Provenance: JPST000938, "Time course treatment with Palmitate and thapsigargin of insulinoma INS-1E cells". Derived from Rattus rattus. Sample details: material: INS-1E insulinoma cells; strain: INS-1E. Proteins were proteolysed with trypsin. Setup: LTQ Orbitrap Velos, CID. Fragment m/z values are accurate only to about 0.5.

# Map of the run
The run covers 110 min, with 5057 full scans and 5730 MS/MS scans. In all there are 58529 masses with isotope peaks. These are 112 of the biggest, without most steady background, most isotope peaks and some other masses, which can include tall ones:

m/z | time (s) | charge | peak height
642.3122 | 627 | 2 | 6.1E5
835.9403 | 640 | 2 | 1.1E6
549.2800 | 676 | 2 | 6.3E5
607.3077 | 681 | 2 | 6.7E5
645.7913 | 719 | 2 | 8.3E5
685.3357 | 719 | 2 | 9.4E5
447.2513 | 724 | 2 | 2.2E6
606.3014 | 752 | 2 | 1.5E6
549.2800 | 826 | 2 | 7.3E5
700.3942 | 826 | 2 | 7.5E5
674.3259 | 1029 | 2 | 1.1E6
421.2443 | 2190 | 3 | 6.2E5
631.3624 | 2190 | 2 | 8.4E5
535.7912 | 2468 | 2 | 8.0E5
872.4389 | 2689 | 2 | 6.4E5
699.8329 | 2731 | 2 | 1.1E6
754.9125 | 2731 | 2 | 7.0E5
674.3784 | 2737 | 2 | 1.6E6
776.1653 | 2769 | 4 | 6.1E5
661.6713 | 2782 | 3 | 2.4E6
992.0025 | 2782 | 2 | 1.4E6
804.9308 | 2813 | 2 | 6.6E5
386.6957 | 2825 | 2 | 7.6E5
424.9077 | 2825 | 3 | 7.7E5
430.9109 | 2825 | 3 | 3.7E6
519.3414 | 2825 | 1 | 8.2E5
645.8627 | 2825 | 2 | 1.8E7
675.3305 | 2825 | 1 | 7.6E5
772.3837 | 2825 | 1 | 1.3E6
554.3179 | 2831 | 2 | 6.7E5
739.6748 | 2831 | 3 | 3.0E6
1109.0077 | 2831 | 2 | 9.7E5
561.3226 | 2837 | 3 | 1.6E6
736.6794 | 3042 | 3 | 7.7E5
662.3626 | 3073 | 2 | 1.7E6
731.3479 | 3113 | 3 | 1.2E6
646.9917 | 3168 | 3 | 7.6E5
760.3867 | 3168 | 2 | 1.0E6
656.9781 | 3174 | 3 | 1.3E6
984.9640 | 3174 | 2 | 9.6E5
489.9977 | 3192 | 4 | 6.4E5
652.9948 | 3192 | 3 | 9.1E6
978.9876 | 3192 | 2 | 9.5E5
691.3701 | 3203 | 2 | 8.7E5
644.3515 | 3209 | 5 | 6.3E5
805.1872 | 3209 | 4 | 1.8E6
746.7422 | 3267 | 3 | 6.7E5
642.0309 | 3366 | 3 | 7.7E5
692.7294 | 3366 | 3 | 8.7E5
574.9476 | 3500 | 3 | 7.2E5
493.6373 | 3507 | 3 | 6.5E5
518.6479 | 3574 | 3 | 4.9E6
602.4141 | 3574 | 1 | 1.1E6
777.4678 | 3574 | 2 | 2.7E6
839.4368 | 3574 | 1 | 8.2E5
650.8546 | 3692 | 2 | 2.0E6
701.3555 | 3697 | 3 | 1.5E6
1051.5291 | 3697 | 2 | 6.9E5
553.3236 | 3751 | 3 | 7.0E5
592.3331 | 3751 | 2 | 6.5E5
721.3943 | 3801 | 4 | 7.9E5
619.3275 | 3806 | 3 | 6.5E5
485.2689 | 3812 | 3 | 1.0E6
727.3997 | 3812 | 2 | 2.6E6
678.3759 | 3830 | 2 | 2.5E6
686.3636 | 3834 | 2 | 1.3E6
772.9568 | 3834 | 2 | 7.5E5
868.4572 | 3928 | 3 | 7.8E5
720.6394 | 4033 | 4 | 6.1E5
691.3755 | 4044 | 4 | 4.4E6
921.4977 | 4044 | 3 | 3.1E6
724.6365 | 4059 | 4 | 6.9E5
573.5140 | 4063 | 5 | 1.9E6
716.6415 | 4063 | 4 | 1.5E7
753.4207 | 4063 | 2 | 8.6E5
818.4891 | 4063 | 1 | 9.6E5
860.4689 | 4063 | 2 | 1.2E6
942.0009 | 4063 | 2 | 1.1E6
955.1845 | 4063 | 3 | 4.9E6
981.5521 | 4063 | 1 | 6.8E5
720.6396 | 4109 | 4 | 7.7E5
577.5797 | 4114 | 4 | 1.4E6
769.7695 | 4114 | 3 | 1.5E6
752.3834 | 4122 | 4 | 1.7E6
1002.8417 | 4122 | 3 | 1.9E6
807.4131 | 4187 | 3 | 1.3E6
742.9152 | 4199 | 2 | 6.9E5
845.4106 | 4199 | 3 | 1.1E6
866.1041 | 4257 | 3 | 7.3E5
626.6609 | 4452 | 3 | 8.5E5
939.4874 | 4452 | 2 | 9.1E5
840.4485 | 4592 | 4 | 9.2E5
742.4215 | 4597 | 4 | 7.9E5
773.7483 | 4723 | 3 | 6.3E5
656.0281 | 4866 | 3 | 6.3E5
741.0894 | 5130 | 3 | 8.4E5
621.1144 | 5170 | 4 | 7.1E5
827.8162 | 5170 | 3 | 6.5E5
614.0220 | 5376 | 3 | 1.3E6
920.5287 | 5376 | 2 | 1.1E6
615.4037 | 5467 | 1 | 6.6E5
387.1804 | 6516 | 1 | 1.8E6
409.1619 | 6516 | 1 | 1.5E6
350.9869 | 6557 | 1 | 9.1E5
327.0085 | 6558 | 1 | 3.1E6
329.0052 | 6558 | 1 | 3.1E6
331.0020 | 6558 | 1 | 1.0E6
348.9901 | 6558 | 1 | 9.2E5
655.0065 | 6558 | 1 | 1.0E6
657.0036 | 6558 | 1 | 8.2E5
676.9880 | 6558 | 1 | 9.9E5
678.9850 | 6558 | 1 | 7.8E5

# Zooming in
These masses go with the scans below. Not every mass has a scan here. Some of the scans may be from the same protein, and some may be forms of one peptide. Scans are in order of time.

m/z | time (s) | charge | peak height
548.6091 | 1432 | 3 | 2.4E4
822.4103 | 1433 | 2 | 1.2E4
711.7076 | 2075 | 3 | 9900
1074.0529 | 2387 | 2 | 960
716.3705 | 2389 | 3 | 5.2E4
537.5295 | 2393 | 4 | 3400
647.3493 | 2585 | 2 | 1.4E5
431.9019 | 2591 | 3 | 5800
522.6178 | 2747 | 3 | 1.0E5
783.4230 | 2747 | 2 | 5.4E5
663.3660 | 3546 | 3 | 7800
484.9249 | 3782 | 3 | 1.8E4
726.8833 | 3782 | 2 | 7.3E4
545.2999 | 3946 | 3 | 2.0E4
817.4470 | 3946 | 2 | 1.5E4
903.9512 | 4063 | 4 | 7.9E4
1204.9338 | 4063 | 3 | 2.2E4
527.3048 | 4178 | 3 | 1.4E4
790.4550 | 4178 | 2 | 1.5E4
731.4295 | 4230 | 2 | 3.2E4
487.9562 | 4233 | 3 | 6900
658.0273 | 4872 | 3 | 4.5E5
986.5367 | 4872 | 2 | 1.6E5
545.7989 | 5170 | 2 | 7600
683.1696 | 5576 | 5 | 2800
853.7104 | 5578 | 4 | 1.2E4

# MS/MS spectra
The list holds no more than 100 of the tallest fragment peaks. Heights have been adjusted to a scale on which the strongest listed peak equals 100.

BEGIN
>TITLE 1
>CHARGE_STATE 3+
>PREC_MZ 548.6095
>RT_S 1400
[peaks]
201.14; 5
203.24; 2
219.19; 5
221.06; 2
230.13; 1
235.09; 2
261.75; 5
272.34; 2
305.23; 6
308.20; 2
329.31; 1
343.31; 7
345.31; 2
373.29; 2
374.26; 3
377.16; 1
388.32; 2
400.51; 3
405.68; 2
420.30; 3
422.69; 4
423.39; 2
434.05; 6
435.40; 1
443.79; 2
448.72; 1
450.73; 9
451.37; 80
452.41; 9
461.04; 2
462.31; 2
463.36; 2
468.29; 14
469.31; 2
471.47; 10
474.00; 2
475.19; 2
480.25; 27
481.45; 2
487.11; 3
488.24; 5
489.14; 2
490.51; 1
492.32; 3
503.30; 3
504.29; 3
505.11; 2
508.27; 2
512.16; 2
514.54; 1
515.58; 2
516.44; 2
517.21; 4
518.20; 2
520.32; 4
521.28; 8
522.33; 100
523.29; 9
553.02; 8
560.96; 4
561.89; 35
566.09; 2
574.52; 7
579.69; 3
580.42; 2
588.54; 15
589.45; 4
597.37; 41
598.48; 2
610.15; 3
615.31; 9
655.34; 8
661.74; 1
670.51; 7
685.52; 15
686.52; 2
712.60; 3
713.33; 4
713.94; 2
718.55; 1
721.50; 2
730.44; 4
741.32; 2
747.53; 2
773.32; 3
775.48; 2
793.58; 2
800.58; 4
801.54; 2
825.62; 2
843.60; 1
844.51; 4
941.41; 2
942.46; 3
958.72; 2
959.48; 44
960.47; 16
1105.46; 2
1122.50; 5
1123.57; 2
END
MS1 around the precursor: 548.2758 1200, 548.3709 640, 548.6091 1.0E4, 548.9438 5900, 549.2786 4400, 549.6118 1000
Peptide: (+304.21)-YM(+15.99)DNDYAK(+304.21)
Reliability: 0.99
Assigned peaks:
b4^2 422.69
y1 451.37
y1 13C 452.41
b1 468.29
b1 13C 469.31
b5-H2O^2 471.47
b5^2 480.25
y2 522.33
y2 13C 523.29
b6-H2O^2 553.02
b6^2 561.89
b7-H2O^2 or y7^2 588.54
b7^2 or b2-H2O 597.37
b2 615.31
y3 685.52
y3 13C 686.52
b3 730.44
y4 800.58
y4 13C 801.54
b4 844.51
b5 959.48
b5 13C 960.47
b6 1122.50
b6 13C 1123.57

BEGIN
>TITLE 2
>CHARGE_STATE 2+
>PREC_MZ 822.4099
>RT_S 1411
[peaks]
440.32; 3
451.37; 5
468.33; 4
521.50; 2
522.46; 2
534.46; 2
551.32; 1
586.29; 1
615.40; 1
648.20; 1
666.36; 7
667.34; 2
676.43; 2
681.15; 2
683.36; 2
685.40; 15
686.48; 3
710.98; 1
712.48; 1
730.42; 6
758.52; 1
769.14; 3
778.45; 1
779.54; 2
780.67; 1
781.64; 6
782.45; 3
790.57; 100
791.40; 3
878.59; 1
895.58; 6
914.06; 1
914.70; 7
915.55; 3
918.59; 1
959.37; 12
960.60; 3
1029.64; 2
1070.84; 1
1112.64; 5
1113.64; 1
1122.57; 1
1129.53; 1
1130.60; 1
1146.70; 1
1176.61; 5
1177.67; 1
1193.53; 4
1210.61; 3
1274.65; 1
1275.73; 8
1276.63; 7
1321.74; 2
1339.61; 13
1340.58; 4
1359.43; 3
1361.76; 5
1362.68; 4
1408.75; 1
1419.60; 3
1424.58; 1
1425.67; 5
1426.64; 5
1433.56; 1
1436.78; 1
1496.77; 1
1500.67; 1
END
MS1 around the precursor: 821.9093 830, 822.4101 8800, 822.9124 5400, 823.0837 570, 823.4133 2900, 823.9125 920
The same neutral mass as scan 1, in a different charge state and at about the same time. Recurring here: that scan's b1, b3, b5, b6, y1, y2 and y3.
Peptide: (+304.21)-YM(+15.99)DNDYAK(+304.21)
Reliability: 0.99
Assigned peaks:
a1 440.32
y1 451.37
b1 468.33
y2 522.46
y3 685.40
y3 13C 686.48
b3 730.42
b5 959.37
b6 1122.57
b7 1193.53

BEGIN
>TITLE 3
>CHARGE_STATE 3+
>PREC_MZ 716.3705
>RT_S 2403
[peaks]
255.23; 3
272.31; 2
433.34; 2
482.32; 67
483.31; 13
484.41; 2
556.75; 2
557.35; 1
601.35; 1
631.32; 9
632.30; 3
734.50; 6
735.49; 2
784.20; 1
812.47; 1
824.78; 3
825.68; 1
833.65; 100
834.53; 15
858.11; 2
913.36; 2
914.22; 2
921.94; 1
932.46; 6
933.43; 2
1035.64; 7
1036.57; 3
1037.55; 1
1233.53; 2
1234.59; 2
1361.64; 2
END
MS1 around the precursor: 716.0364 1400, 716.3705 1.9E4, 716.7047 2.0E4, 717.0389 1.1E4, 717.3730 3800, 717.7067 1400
Peptide: (+304.21)-QSVDSVDSGRGTGDPLPR
Reliability: 0.90
Assigned peaks:
y2-NH3 255.23
b1 433.34
y4 482.32
y4 13C 483.31
y11^2 556.75
b4 734.50
b4 13C 735.49
y8 812.47
b14^2 833.65
y17^2 858.11
b7 1035.64
b7 13C 1036.57

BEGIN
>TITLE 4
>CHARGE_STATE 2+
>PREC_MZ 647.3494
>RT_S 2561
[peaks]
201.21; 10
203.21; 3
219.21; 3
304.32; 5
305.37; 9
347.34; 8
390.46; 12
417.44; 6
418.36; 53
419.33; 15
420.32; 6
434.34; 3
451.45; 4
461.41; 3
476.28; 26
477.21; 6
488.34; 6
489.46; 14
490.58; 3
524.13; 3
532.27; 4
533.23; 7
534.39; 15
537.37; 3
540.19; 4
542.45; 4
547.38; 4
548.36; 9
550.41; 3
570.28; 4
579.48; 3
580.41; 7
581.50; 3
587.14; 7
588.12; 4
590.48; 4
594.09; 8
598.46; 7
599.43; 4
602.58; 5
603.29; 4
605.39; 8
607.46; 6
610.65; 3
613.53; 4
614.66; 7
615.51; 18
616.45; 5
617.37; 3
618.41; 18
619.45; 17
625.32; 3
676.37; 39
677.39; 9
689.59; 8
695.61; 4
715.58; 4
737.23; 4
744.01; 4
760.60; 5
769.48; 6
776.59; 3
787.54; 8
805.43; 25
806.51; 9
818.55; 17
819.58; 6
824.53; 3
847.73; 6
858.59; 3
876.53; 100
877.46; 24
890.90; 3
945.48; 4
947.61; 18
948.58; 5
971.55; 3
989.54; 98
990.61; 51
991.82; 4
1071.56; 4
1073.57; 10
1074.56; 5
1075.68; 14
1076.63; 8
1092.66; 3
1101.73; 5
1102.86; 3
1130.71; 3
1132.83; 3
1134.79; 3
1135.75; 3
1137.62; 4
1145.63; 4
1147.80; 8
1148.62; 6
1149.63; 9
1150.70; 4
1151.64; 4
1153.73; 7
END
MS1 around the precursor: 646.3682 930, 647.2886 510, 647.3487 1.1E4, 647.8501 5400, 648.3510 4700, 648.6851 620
Peptide: (+304.21)-LAEAEETAR
Reliability: 0.99
Assigned peaks:
y3 347.34
a1 390.46
b1 418.36
b1 13C 419.33
a2 461.41
y4 476.28
y4 13C 477.21
b2 489.46
b2 13C 490.58
a3 590.48
y5 605.39
b3 618.41
y6 676.37
y6 13C 677.39
b4 689.59
y7 805.43
y7 13C 806.51
b5 818.55
b5 13C 819.58
y8 876.53
y8 13C 877.46
b6 947.61
b6 13C 948.58
b8-H2O 1101.73
b8-H2O 13C 1102.86

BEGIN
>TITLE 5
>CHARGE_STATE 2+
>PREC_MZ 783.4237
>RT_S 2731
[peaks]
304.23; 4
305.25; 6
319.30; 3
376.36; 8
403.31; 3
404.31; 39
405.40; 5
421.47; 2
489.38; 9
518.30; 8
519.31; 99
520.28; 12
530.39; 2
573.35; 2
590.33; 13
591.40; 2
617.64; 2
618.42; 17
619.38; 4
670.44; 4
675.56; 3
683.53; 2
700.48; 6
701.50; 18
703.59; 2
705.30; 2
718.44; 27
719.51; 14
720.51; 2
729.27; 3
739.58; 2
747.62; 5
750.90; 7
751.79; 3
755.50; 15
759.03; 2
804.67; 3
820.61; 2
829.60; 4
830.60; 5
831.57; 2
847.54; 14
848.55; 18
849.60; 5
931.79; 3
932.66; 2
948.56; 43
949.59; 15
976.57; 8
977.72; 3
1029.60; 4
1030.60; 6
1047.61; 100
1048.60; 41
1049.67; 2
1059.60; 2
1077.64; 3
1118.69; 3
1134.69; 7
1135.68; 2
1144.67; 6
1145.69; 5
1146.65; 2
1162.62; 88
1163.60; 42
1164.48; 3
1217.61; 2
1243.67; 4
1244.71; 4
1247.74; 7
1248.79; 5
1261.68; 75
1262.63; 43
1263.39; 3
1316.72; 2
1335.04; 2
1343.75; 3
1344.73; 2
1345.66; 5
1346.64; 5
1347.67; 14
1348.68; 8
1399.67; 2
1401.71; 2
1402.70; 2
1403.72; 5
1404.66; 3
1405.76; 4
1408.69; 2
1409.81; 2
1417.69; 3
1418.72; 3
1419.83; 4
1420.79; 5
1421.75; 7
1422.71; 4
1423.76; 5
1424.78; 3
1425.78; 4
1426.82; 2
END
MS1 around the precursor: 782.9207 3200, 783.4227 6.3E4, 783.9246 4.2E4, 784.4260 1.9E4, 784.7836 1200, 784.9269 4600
Peptide: (+304.21)-VDVTEQTGLSGR
Reliability: 0.99
Assigned peaks:
y3 319.30
a1 376.36
b1 404.31
b1 13C 405.40
y5 489.38
b2 519.31
b2 13C 520.28
y6 590.33
y6 13C 591.40
b3 618.42
b3 13C 619.38
y7-H2O 700.48
b4-H2O 701.50
y7 718.44
b4 719.51
b4 13C 720.51
y8 847.54
b5 848.55
b5 13C 849.60
y9 948.56
y9 13C 949.59
b6 976.57
b6 13C 977.72
y10-H2O 1029.60
y10-NH3 1030.60
y10 1047.61
y10 13C 1048.60
b7-H2O 1059.60
b7 1077.64
b8 1134.69
b8 13C 1135.68
y11-H2O 1144.67
y11 1162.62
y11 13C 1163.60
b9 1247.74
b9 13C 1248.79
b10-H2O 1316.72

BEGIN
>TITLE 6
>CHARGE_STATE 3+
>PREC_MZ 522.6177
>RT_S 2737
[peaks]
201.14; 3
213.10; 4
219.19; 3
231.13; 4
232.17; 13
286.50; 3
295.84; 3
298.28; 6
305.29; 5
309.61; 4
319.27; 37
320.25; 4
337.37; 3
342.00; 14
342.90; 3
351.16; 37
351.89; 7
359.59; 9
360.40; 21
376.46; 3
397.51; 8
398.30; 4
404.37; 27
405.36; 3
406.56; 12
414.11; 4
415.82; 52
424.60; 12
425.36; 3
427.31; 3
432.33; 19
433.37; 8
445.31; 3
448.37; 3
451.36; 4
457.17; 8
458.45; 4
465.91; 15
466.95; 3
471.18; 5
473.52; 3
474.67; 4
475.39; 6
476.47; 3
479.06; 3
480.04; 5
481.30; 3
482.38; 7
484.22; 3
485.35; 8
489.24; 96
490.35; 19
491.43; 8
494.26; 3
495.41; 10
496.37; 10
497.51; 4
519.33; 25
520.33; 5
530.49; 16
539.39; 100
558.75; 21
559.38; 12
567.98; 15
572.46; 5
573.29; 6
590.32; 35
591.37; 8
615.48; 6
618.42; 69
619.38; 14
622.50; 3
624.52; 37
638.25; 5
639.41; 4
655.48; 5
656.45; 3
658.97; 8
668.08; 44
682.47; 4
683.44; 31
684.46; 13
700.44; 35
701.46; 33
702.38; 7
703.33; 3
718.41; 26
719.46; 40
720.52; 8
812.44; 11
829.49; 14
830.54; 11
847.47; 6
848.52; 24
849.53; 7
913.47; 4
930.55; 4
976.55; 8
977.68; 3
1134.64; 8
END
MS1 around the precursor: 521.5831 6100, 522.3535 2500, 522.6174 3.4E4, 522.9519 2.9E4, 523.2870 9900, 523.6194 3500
The same neutral mass as scan 5, in a different charge state and at about the same time. Shared peaks include that scan's b5, b6, b8, y3, y5, y6, y7 and y8.
Peptide: (+304.21)-VDVTEQTGLSGR
Reliability: 0.99
Assigned peaks:
y2 232.17
y6^2 295.84
y3 319.27
y7^2 359.59
b1 404.37
b1 13C 405.36
y8^2 424.60
y4 432.33
y4 13C 433.37
y9-H2O^2 465.91
y5 489.24
y5 13C 490.35
b2 519.33
b2 13C 520.33
b7-H2O^2 530.49
b7^2 539.39
b8^2 567.98
y6 590.32
y6 13C 591.37
b3 618.42
b3 13C 619.38
b9^2 624.52
b10-H2O^2 658.97
b10^2 668.08
y7 718.41
b4 719.46
b4 13C 720.52
y8-H2O 829.49
y8 847.47
b5 848.52
b5 13C 849.53
y9-H2O 930.55
b6 976.55
b6 13C 977.68
b8 1134.64

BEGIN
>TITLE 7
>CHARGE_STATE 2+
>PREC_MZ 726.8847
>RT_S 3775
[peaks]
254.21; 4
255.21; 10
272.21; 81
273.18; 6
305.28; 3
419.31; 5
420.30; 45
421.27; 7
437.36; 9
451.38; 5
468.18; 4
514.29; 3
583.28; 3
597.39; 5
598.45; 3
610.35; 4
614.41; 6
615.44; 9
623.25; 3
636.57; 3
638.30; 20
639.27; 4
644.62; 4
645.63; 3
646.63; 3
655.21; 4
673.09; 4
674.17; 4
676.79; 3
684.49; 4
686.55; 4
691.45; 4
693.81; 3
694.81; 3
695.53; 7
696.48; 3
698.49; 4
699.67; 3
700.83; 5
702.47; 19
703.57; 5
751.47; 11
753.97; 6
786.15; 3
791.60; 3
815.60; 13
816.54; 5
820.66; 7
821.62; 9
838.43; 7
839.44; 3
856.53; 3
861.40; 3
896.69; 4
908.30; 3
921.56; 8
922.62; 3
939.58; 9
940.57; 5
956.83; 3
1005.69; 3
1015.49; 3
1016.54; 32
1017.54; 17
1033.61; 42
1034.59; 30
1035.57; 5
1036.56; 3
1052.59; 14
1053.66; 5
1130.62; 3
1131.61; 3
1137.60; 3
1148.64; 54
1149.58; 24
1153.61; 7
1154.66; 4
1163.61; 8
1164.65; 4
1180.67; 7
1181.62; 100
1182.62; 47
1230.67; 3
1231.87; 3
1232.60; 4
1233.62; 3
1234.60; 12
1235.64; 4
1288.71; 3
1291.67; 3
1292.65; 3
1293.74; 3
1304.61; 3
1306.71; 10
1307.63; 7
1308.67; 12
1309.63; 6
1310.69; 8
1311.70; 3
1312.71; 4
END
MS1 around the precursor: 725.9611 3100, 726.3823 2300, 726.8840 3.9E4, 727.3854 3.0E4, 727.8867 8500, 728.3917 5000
Peptide: (+304.21)-DW(+31.99)LSTLEPR
Reliability: 0.90
Assigned peaks:
y2-H2O 254.21
y2-NH3 255.21
y2 272.21
b1 420.30
b1 13C 421.27
y4 514.29
y5-H2O 597.39
a2 610.35
y5 615.44
b2 638.30
b2 13C 639.27
y6-H2O 684.49
y6 702.47
y6 13C 703.57
b3 751.47
y7 815.60
y7 13C 816.54
b4 838.43
b4 13C 839.44
b5-H2O 921.56
b5-H2O 13C 922.62
b5 939.58
b5 13C 940.57
y8-NH3 1016.54
y8-NH3 13C 1017.54
y8 1033.61
b6 1052.59
b6 13C 1053.66
b7-H2O 1163.61
b7-H2O 13C 1164.65
b7 1181.62
b7 13C 1182.62

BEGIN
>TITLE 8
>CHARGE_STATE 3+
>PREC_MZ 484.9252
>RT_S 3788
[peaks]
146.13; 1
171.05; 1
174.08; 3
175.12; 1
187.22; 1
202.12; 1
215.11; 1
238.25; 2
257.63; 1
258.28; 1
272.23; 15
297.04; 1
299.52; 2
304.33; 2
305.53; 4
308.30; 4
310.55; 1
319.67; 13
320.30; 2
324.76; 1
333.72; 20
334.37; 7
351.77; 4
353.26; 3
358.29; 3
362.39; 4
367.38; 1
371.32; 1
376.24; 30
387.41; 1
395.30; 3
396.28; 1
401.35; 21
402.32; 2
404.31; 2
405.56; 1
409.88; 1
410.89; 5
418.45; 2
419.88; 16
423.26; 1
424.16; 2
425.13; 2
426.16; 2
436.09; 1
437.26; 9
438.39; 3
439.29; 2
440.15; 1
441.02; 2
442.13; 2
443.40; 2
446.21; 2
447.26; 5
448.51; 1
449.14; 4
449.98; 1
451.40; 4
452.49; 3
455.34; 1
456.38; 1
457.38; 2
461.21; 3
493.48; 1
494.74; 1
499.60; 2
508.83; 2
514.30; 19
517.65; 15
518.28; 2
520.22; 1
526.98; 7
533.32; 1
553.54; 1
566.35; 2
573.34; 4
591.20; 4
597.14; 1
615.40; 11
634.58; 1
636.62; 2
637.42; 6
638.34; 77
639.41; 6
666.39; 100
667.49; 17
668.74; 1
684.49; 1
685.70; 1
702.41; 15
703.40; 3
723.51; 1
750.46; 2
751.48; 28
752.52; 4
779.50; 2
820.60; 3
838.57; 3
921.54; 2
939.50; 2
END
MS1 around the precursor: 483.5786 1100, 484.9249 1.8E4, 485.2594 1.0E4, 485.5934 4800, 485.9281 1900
The same neutral mass as scan 7, at another charge and at about the same time. The peaks in common include that scan's b2, b3, b4, y2, y4, y5 and y6.
Peptide: (+304.21)-DW(+31.99)LSTLEPR
Reliability: 0.85
Assigned peaks:
y2 272.23
y5^2 308.30
b2^2 319.67
y6^2 351.77
b3^2 376.24
y3 401.35
y3 13C 402.32
b4^2 419.88
y4 514.30
y8^2 517.65
b6^2 526.98
y5 615.40
b2 638.34
b2 13C 639.41
y6 702.41
y6 13C 703.40
b3 751.48
b3 13C 752.52
b4 838.57
b5-H2O 921.54

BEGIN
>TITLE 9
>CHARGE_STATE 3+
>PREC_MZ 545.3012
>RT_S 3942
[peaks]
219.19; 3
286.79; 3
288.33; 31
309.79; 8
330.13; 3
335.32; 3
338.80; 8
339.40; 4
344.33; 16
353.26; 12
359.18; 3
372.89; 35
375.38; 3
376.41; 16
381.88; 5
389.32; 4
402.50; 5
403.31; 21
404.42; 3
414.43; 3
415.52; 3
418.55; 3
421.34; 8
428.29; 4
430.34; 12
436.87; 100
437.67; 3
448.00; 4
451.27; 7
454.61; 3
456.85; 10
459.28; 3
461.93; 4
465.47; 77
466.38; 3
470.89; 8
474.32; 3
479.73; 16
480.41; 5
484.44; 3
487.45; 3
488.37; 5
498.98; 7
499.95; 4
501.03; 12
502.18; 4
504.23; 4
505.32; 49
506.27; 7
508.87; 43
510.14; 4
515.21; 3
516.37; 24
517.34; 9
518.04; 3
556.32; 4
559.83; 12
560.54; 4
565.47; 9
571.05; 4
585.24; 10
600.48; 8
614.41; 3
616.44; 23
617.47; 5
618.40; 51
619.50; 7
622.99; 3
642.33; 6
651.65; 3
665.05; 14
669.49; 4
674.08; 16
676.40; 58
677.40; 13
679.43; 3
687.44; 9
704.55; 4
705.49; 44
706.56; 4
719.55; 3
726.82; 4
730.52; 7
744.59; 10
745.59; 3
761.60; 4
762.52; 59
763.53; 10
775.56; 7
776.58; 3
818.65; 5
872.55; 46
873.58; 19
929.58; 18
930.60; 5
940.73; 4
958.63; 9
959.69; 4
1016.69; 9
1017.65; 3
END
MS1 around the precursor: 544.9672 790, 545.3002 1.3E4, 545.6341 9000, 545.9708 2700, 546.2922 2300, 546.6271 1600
Peptide: (+304.21)-AELSGPVC(+57.02)LDLR
Reliability: 0.99
Assigned peaks:
y2 288.33
b3^2 309.79
y5^2 338.80
b4^2 353.26
b1 376.41
y3 403.31
y3 13C 404.42
b6^2 430.34
y7^2 436.87
y8^2 465.47
b7-H2O^2 470.89
b7^2 479.73
b2 505.32
b2 13C 506.27
y9^2 508.87
y4 516.37
y4 13C 517.34
b8^2 559.83
y10^2 565.47
b3-H2O 600.48
b9^2 616.44
b3 618.40
b3 13C 619.50
b10-H2O^2 665.05
b10^2 674.08
y5 676.40
y5 13C 677.40
b4-H2O 687.44
b4 705.49
b4 13C 706.56
b5-H2O 744.59
b5-H2O 13C 745.59
b5 762.52
b5 13C 763.53
y6 775.56
y6 13C 776.58
y7 872.55
y7 13C 873.58
y8 929.58
y8 13C 930.60
b7 958.63
b7 13C 959.69
y9 1016.69
y9 13C 1017.65

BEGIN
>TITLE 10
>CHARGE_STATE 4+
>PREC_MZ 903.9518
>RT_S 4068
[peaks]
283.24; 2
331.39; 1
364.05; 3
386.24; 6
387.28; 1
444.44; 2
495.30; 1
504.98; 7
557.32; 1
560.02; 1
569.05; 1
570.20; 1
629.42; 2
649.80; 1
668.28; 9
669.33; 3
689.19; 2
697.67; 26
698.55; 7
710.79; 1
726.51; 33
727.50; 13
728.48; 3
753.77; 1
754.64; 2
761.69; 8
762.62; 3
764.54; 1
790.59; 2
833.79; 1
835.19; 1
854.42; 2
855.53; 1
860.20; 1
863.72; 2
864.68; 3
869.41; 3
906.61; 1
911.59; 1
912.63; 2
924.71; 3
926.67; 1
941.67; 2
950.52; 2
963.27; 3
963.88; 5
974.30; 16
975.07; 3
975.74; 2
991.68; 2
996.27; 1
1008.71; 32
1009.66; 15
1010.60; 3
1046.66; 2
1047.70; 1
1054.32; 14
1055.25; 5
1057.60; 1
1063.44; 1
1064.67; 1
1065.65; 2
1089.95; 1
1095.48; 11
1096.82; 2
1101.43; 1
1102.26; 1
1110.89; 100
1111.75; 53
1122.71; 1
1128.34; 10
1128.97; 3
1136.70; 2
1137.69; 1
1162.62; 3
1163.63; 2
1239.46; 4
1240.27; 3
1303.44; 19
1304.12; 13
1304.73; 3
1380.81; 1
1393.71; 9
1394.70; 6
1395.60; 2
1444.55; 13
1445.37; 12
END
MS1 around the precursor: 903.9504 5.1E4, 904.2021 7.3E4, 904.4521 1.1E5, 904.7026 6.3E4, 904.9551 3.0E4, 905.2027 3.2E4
Peptide: (+304.21)-VNEDTM(+15.99)ELIRGPDGVC(+57.02)IPC(+57.02)QPGQPGQLVGR
Reliability: 0.99
Assigned peaks:
y7^2 364.05
y10^2 504.98
y13^2 697.67
y7 726.51
y7 13C 727.50
b10^2 761.69
b14^2 924.71
b15^2 974.30
y10 1008.71
y10 13C 1009.66
b16^2 1054.32
b17^2 1110.89
y11 1136.70
y11 13C 1137.69
b19^2 1239.46
b20^2 1303.44
y13 1393.71
y13 13C 1394.70
b23^2 1444.55

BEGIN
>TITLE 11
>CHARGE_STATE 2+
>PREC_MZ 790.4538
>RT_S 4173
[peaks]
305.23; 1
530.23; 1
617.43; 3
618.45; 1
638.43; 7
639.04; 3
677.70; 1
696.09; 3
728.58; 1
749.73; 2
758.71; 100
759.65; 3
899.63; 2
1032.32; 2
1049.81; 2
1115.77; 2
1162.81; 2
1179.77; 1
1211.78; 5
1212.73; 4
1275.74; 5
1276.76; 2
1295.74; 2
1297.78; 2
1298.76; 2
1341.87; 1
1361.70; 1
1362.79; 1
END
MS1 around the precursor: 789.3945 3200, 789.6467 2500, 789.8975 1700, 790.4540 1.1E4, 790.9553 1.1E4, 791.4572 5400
Peptide: (+42.01)-M(+15.99)DILK(+304.21)SEILR
Reliability: 0.90
Assigned peaks:
y5 617.43
y5 13C 618.45
y9^2 696.09
b7 1179.77

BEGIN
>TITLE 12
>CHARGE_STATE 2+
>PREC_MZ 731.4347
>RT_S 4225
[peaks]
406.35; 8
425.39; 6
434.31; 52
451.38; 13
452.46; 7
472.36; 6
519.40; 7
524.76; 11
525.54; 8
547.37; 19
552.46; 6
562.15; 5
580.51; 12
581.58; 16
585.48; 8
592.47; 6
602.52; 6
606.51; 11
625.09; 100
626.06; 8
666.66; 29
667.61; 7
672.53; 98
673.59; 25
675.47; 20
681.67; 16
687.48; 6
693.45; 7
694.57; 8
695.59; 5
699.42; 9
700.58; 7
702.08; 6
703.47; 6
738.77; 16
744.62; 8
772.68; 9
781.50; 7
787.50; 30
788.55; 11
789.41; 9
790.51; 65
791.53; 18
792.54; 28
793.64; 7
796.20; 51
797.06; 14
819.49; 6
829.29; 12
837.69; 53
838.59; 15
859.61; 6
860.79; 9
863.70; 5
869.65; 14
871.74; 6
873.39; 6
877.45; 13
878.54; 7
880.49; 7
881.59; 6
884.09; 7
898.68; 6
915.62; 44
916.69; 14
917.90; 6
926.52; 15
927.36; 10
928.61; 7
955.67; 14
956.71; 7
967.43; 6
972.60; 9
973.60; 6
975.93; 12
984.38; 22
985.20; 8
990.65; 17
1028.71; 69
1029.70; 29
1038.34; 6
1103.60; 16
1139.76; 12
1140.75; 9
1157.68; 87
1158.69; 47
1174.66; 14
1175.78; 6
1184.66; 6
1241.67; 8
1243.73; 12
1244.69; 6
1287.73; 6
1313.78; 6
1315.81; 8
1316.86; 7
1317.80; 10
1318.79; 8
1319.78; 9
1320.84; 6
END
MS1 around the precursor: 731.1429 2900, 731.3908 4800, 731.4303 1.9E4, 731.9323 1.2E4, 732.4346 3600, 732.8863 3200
Peptide: (+304.21)-ELQDSILALR
Reliability: 0.99
Assigned peaks:
a1 406.35
b1 434.31
y4 472.36
a2 519.40
b2 547.37
y5 585.48
y6 672.53
y6 13C 673.59
b3 675.47
y7 787.50
y7 13C 788.55
b4 790.51
b4 13C 791.53
b5-H2O 859.61
b5 877.45
b5 13C 878.54
y8 915.62
y8 13C 916.69
b6-H2O 972.60
b6 990.65
y9 1028.71
y9 13C 1029.70
b7 1103.60
b8-NH3 1157.68
b8-NH3 13C 1158.69
b8 1174.66
b8 13C 1175.78
b9 1287.73

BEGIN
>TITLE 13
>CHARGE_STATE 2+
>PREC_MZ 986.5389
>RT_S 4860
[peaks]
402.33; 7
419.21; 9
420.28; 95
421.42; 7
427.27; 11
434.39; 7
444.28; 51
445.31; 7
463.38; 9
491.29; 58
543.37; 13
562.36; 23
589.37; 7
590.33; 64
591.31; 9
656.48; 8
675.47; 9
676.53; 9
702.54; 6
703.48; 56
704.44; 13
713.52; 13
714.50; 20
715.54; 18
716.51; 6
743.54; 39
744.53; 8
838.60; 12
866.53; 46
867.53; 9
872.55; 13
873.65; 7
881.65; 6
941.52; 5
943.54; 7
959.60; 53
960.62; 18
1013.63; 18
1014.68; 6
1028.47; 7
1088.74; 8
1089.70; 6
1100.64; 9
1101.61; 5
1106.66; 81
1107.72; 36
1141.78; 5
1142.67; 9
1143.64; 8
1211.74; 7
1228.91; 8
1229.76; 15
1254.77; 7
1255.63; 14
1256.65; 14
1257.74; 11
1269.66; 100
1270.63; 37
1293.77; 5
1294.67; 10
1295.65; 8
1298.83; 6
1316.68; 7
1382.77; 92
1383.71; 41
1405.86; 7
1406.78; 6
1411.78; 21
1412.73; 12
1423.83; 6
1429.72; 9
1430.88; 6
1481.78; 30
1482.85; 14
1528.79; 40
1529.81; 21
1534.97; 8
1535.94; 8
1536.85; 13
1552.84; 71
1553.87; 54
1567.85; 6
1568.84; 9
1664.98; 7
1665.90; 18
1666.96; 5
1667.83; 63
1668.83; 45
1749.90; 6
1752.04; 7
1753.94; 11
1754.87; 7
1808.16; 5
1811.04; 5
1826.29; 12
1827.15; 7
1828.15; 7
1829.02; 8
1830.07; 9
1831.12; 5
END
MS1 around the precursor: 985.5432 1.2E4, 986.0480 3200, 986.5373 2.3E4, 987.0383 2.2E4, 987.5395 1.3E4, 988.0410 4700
Peptide: (+304.21)-DAVLYFSESLVPTAR
Reliability: 0.99
Assigned peaks:
b1 420.28
b1 13C 421.42
y4-NH3 427.27
y4 444.28
y4 13C 445.31
a2 463.38
b2 491.29
y5 543.37
a3 562.36
b3 590.33
b3 13C 591.31
y6 656.48
a4 675.47
b4 703.48
b4 13C 704.44
y7 743.54
y7 13C 744.53
a5 838.60
b5 866.53
b5 13C 867.53
y8 872.55
y8 13C 873.65
y9-H2O 941.52
y9 959.60
y9 13C 960.62
b6 1013.63
b6 13C 1014.68
b7 1100.64
b7 13C 1101.61
y10 1106.66
y10 13C 1107.72
b8-H2O 1211.74
b8 1229.76
y11 1269.66
y11 13C 1270.63
b9-H2O 1298.83
b9 1316.68
y12 1382.77
y12 13C 1383.71
b10-H2O 1411.78
b10-H2O 13C 1412.73
b10 1429.72
b10 13C 1430.88
y13 1481.78
y13 13C 1482.85
b11 1528.79
b11 13C 1529.81
y14 1552.84
y14 13C 1553.87

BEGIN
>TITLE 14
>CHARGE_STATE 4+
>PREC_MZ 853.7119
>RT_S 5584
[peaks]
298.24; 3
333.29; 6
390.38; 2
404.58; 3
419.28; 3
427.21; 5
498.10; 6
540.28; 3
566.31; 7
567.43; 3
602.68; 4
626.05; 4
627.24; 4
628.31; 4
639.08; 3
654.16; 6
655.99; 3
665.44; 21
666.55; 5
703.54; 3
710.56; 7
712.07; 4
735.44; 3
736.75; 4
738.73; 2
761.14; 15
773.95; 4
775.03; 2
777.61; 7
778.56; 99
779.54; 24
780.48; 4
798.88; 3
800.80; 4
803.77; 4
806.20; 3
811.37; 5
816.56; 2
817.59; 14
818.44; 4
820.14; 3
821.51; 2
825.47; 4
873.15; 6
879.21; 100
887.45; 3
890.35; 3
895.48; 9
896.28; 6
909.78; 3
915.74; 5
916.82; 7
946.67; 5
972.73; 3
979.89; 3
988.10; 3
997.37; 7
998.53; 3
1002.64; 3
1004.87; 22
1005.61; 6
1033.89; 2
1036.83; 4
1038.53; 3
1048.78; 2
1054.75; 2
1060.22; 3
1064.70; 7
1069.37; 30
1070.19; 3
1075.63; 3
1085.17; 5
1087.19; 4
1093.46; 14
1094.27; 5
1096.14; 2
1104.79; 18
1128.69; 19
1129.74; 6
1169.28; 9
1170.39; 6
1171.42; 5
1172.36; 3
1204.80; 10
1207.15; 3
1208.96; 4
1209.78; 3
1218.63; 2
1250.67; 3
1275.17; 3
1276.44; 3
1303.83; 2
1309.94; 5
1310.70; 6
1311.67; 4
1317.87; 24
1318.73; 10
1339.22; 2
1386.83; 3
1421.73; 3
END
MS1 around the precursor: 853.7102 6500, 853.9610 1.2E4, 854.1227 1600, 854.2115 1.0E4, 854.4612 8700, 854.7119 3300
Peptide: (+304.21)-NFVIPEAEAEW(+31.99)VGLTLEEALEK(+304.21)QR
Reliability: 0.85
Assigned peaks:
b1 419.28
b2 566.31
b2 13C 567.43
b3 665.44
b3 13C 666.55
y3 735.44
y10^2 761.14
b4 778.56
b4 13C 779.54
y11^2 817.59
y20^3 879.21
y13^2 895.48
y14^2 1004.87
y6 1048.78
y15^2 1069.37
b7 1075.63
y16^2 1104.79
y17^2 1169.28
b8 or y18^2 1204.80
y20^2 1317.87
b10-H2O 1386.83

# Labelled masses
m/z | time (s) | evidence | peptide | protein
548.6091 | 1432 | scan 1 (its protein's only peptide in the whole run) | (+304.21)-YM(+15.99)DNDYAK(+304.21) | Napg (rests on one peptide)
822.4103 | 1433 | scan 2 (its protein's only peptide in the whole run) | (+304.21)-YM(+15.99)DNDYAK(+304.21) | Napg (rests on one peptide)
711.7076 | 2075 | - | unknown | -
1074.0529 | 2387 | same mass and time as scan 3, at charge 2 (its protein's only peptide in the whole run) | (+304.21)-QSVDSVDSGRGTGDPLPR | Eloa (rests on one peptide)
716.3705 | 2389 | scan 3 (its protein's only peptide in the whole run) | (+304.21)-QSVDSVDSGRGTGDPLPR | Eloa (rests on one peptide)
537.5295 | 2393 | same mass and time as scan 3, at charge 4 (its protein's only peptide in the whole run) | (+304.21)-QSVDSVDSGRGTGDPLPR | Eloa (rests on one peptide)
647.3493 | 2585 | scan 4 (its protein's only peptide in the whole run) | (+304.21)-LAEAEETAR | Ccar2 (rests on one peptide)
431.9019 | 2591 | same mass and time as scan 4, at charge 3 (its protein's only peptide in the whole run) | (+304.21)-LAEAEETAR | Ccar2 (rests on one peptide)
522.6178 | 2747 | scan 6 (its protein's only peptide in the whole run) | (+304.21)-VDVTEQTGLSGR | Tmx1 (rests on one peptide)
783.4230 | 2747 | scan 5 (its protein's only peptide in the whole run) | (+304.21)-VDVTEQTGLSGR | Tmx1 (rests on one peptide)
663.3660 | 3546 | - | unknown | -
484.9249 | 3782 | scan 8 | (+304.21)-DW(+31.99)LSTLEPR | Vps51
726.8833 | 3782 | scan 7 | (+304.21)-DW(+31.99)LSTLEPR | Vps51
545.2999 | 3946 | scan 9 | (+304.21)-AELSGPVC(+57.02)LDLR | Syne1
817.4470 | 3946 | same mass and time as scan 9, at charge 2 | (+304.21)-AELSGPVC(+57.02)LDLR | Syne1
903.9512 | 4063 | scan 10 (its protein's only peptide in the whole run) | (+304.21)-VNEDTM(+15.99)ELIRGPDGVC(+57.02)IPC(+57.02)QPGQPGQLVGR | Slc27a4 (rests on one peptide)
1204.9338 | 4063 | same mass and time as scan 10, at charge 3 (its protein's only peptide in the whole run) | (+304.21)-VNEDTM(+15.99)ELIRGPDGVC(+57.02)IPC(+57.02)QPGQPGQLVGR | Slc27a4 (rests on one peptide)
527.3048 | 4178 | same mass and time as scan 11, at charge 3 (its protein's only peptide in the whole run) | (+42.01)-M(+15.99)DILK(+304.21)SEILR | Prpf18 (rests on one peptide)
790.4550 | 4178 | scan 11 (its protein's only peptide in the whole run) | (+42.01)-M(+15.99)DILK(+304.21)SEILR | Prpf18 (rests on one peptide)
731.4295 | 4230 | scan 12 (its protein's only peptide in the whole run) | (+304.21)-ELQDSILALR | Cdan1 (rests on one peptide)
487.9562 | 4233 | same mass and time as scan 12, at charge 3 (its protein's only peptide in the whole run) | (+304.21)-ELQDSILALR | Cdan1 (rests on one peptide)
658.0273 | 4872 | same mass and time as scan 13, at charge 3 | (+304.21)-DAVLYFSESLVPTAR | Gcn1
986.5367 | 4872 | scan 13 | (+304.21)-DAVLYFSESLVPTAR | Gcn1
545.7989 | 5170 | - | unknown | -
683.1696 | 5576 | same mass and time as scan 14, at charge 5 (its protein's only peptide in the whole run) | (+304.21)-NFVIPEAEAEW(+31.99)VGLTLEEALEK(+304.21)QR | Mrpl28 (rests on one peptide)
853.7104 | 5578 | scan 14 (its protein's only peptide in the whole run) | (+304.21)-NFVIPEAEAEW(+31.99)VGLTLEEALEK(+304.21)QR | Mrpl28 (rests on one peptide)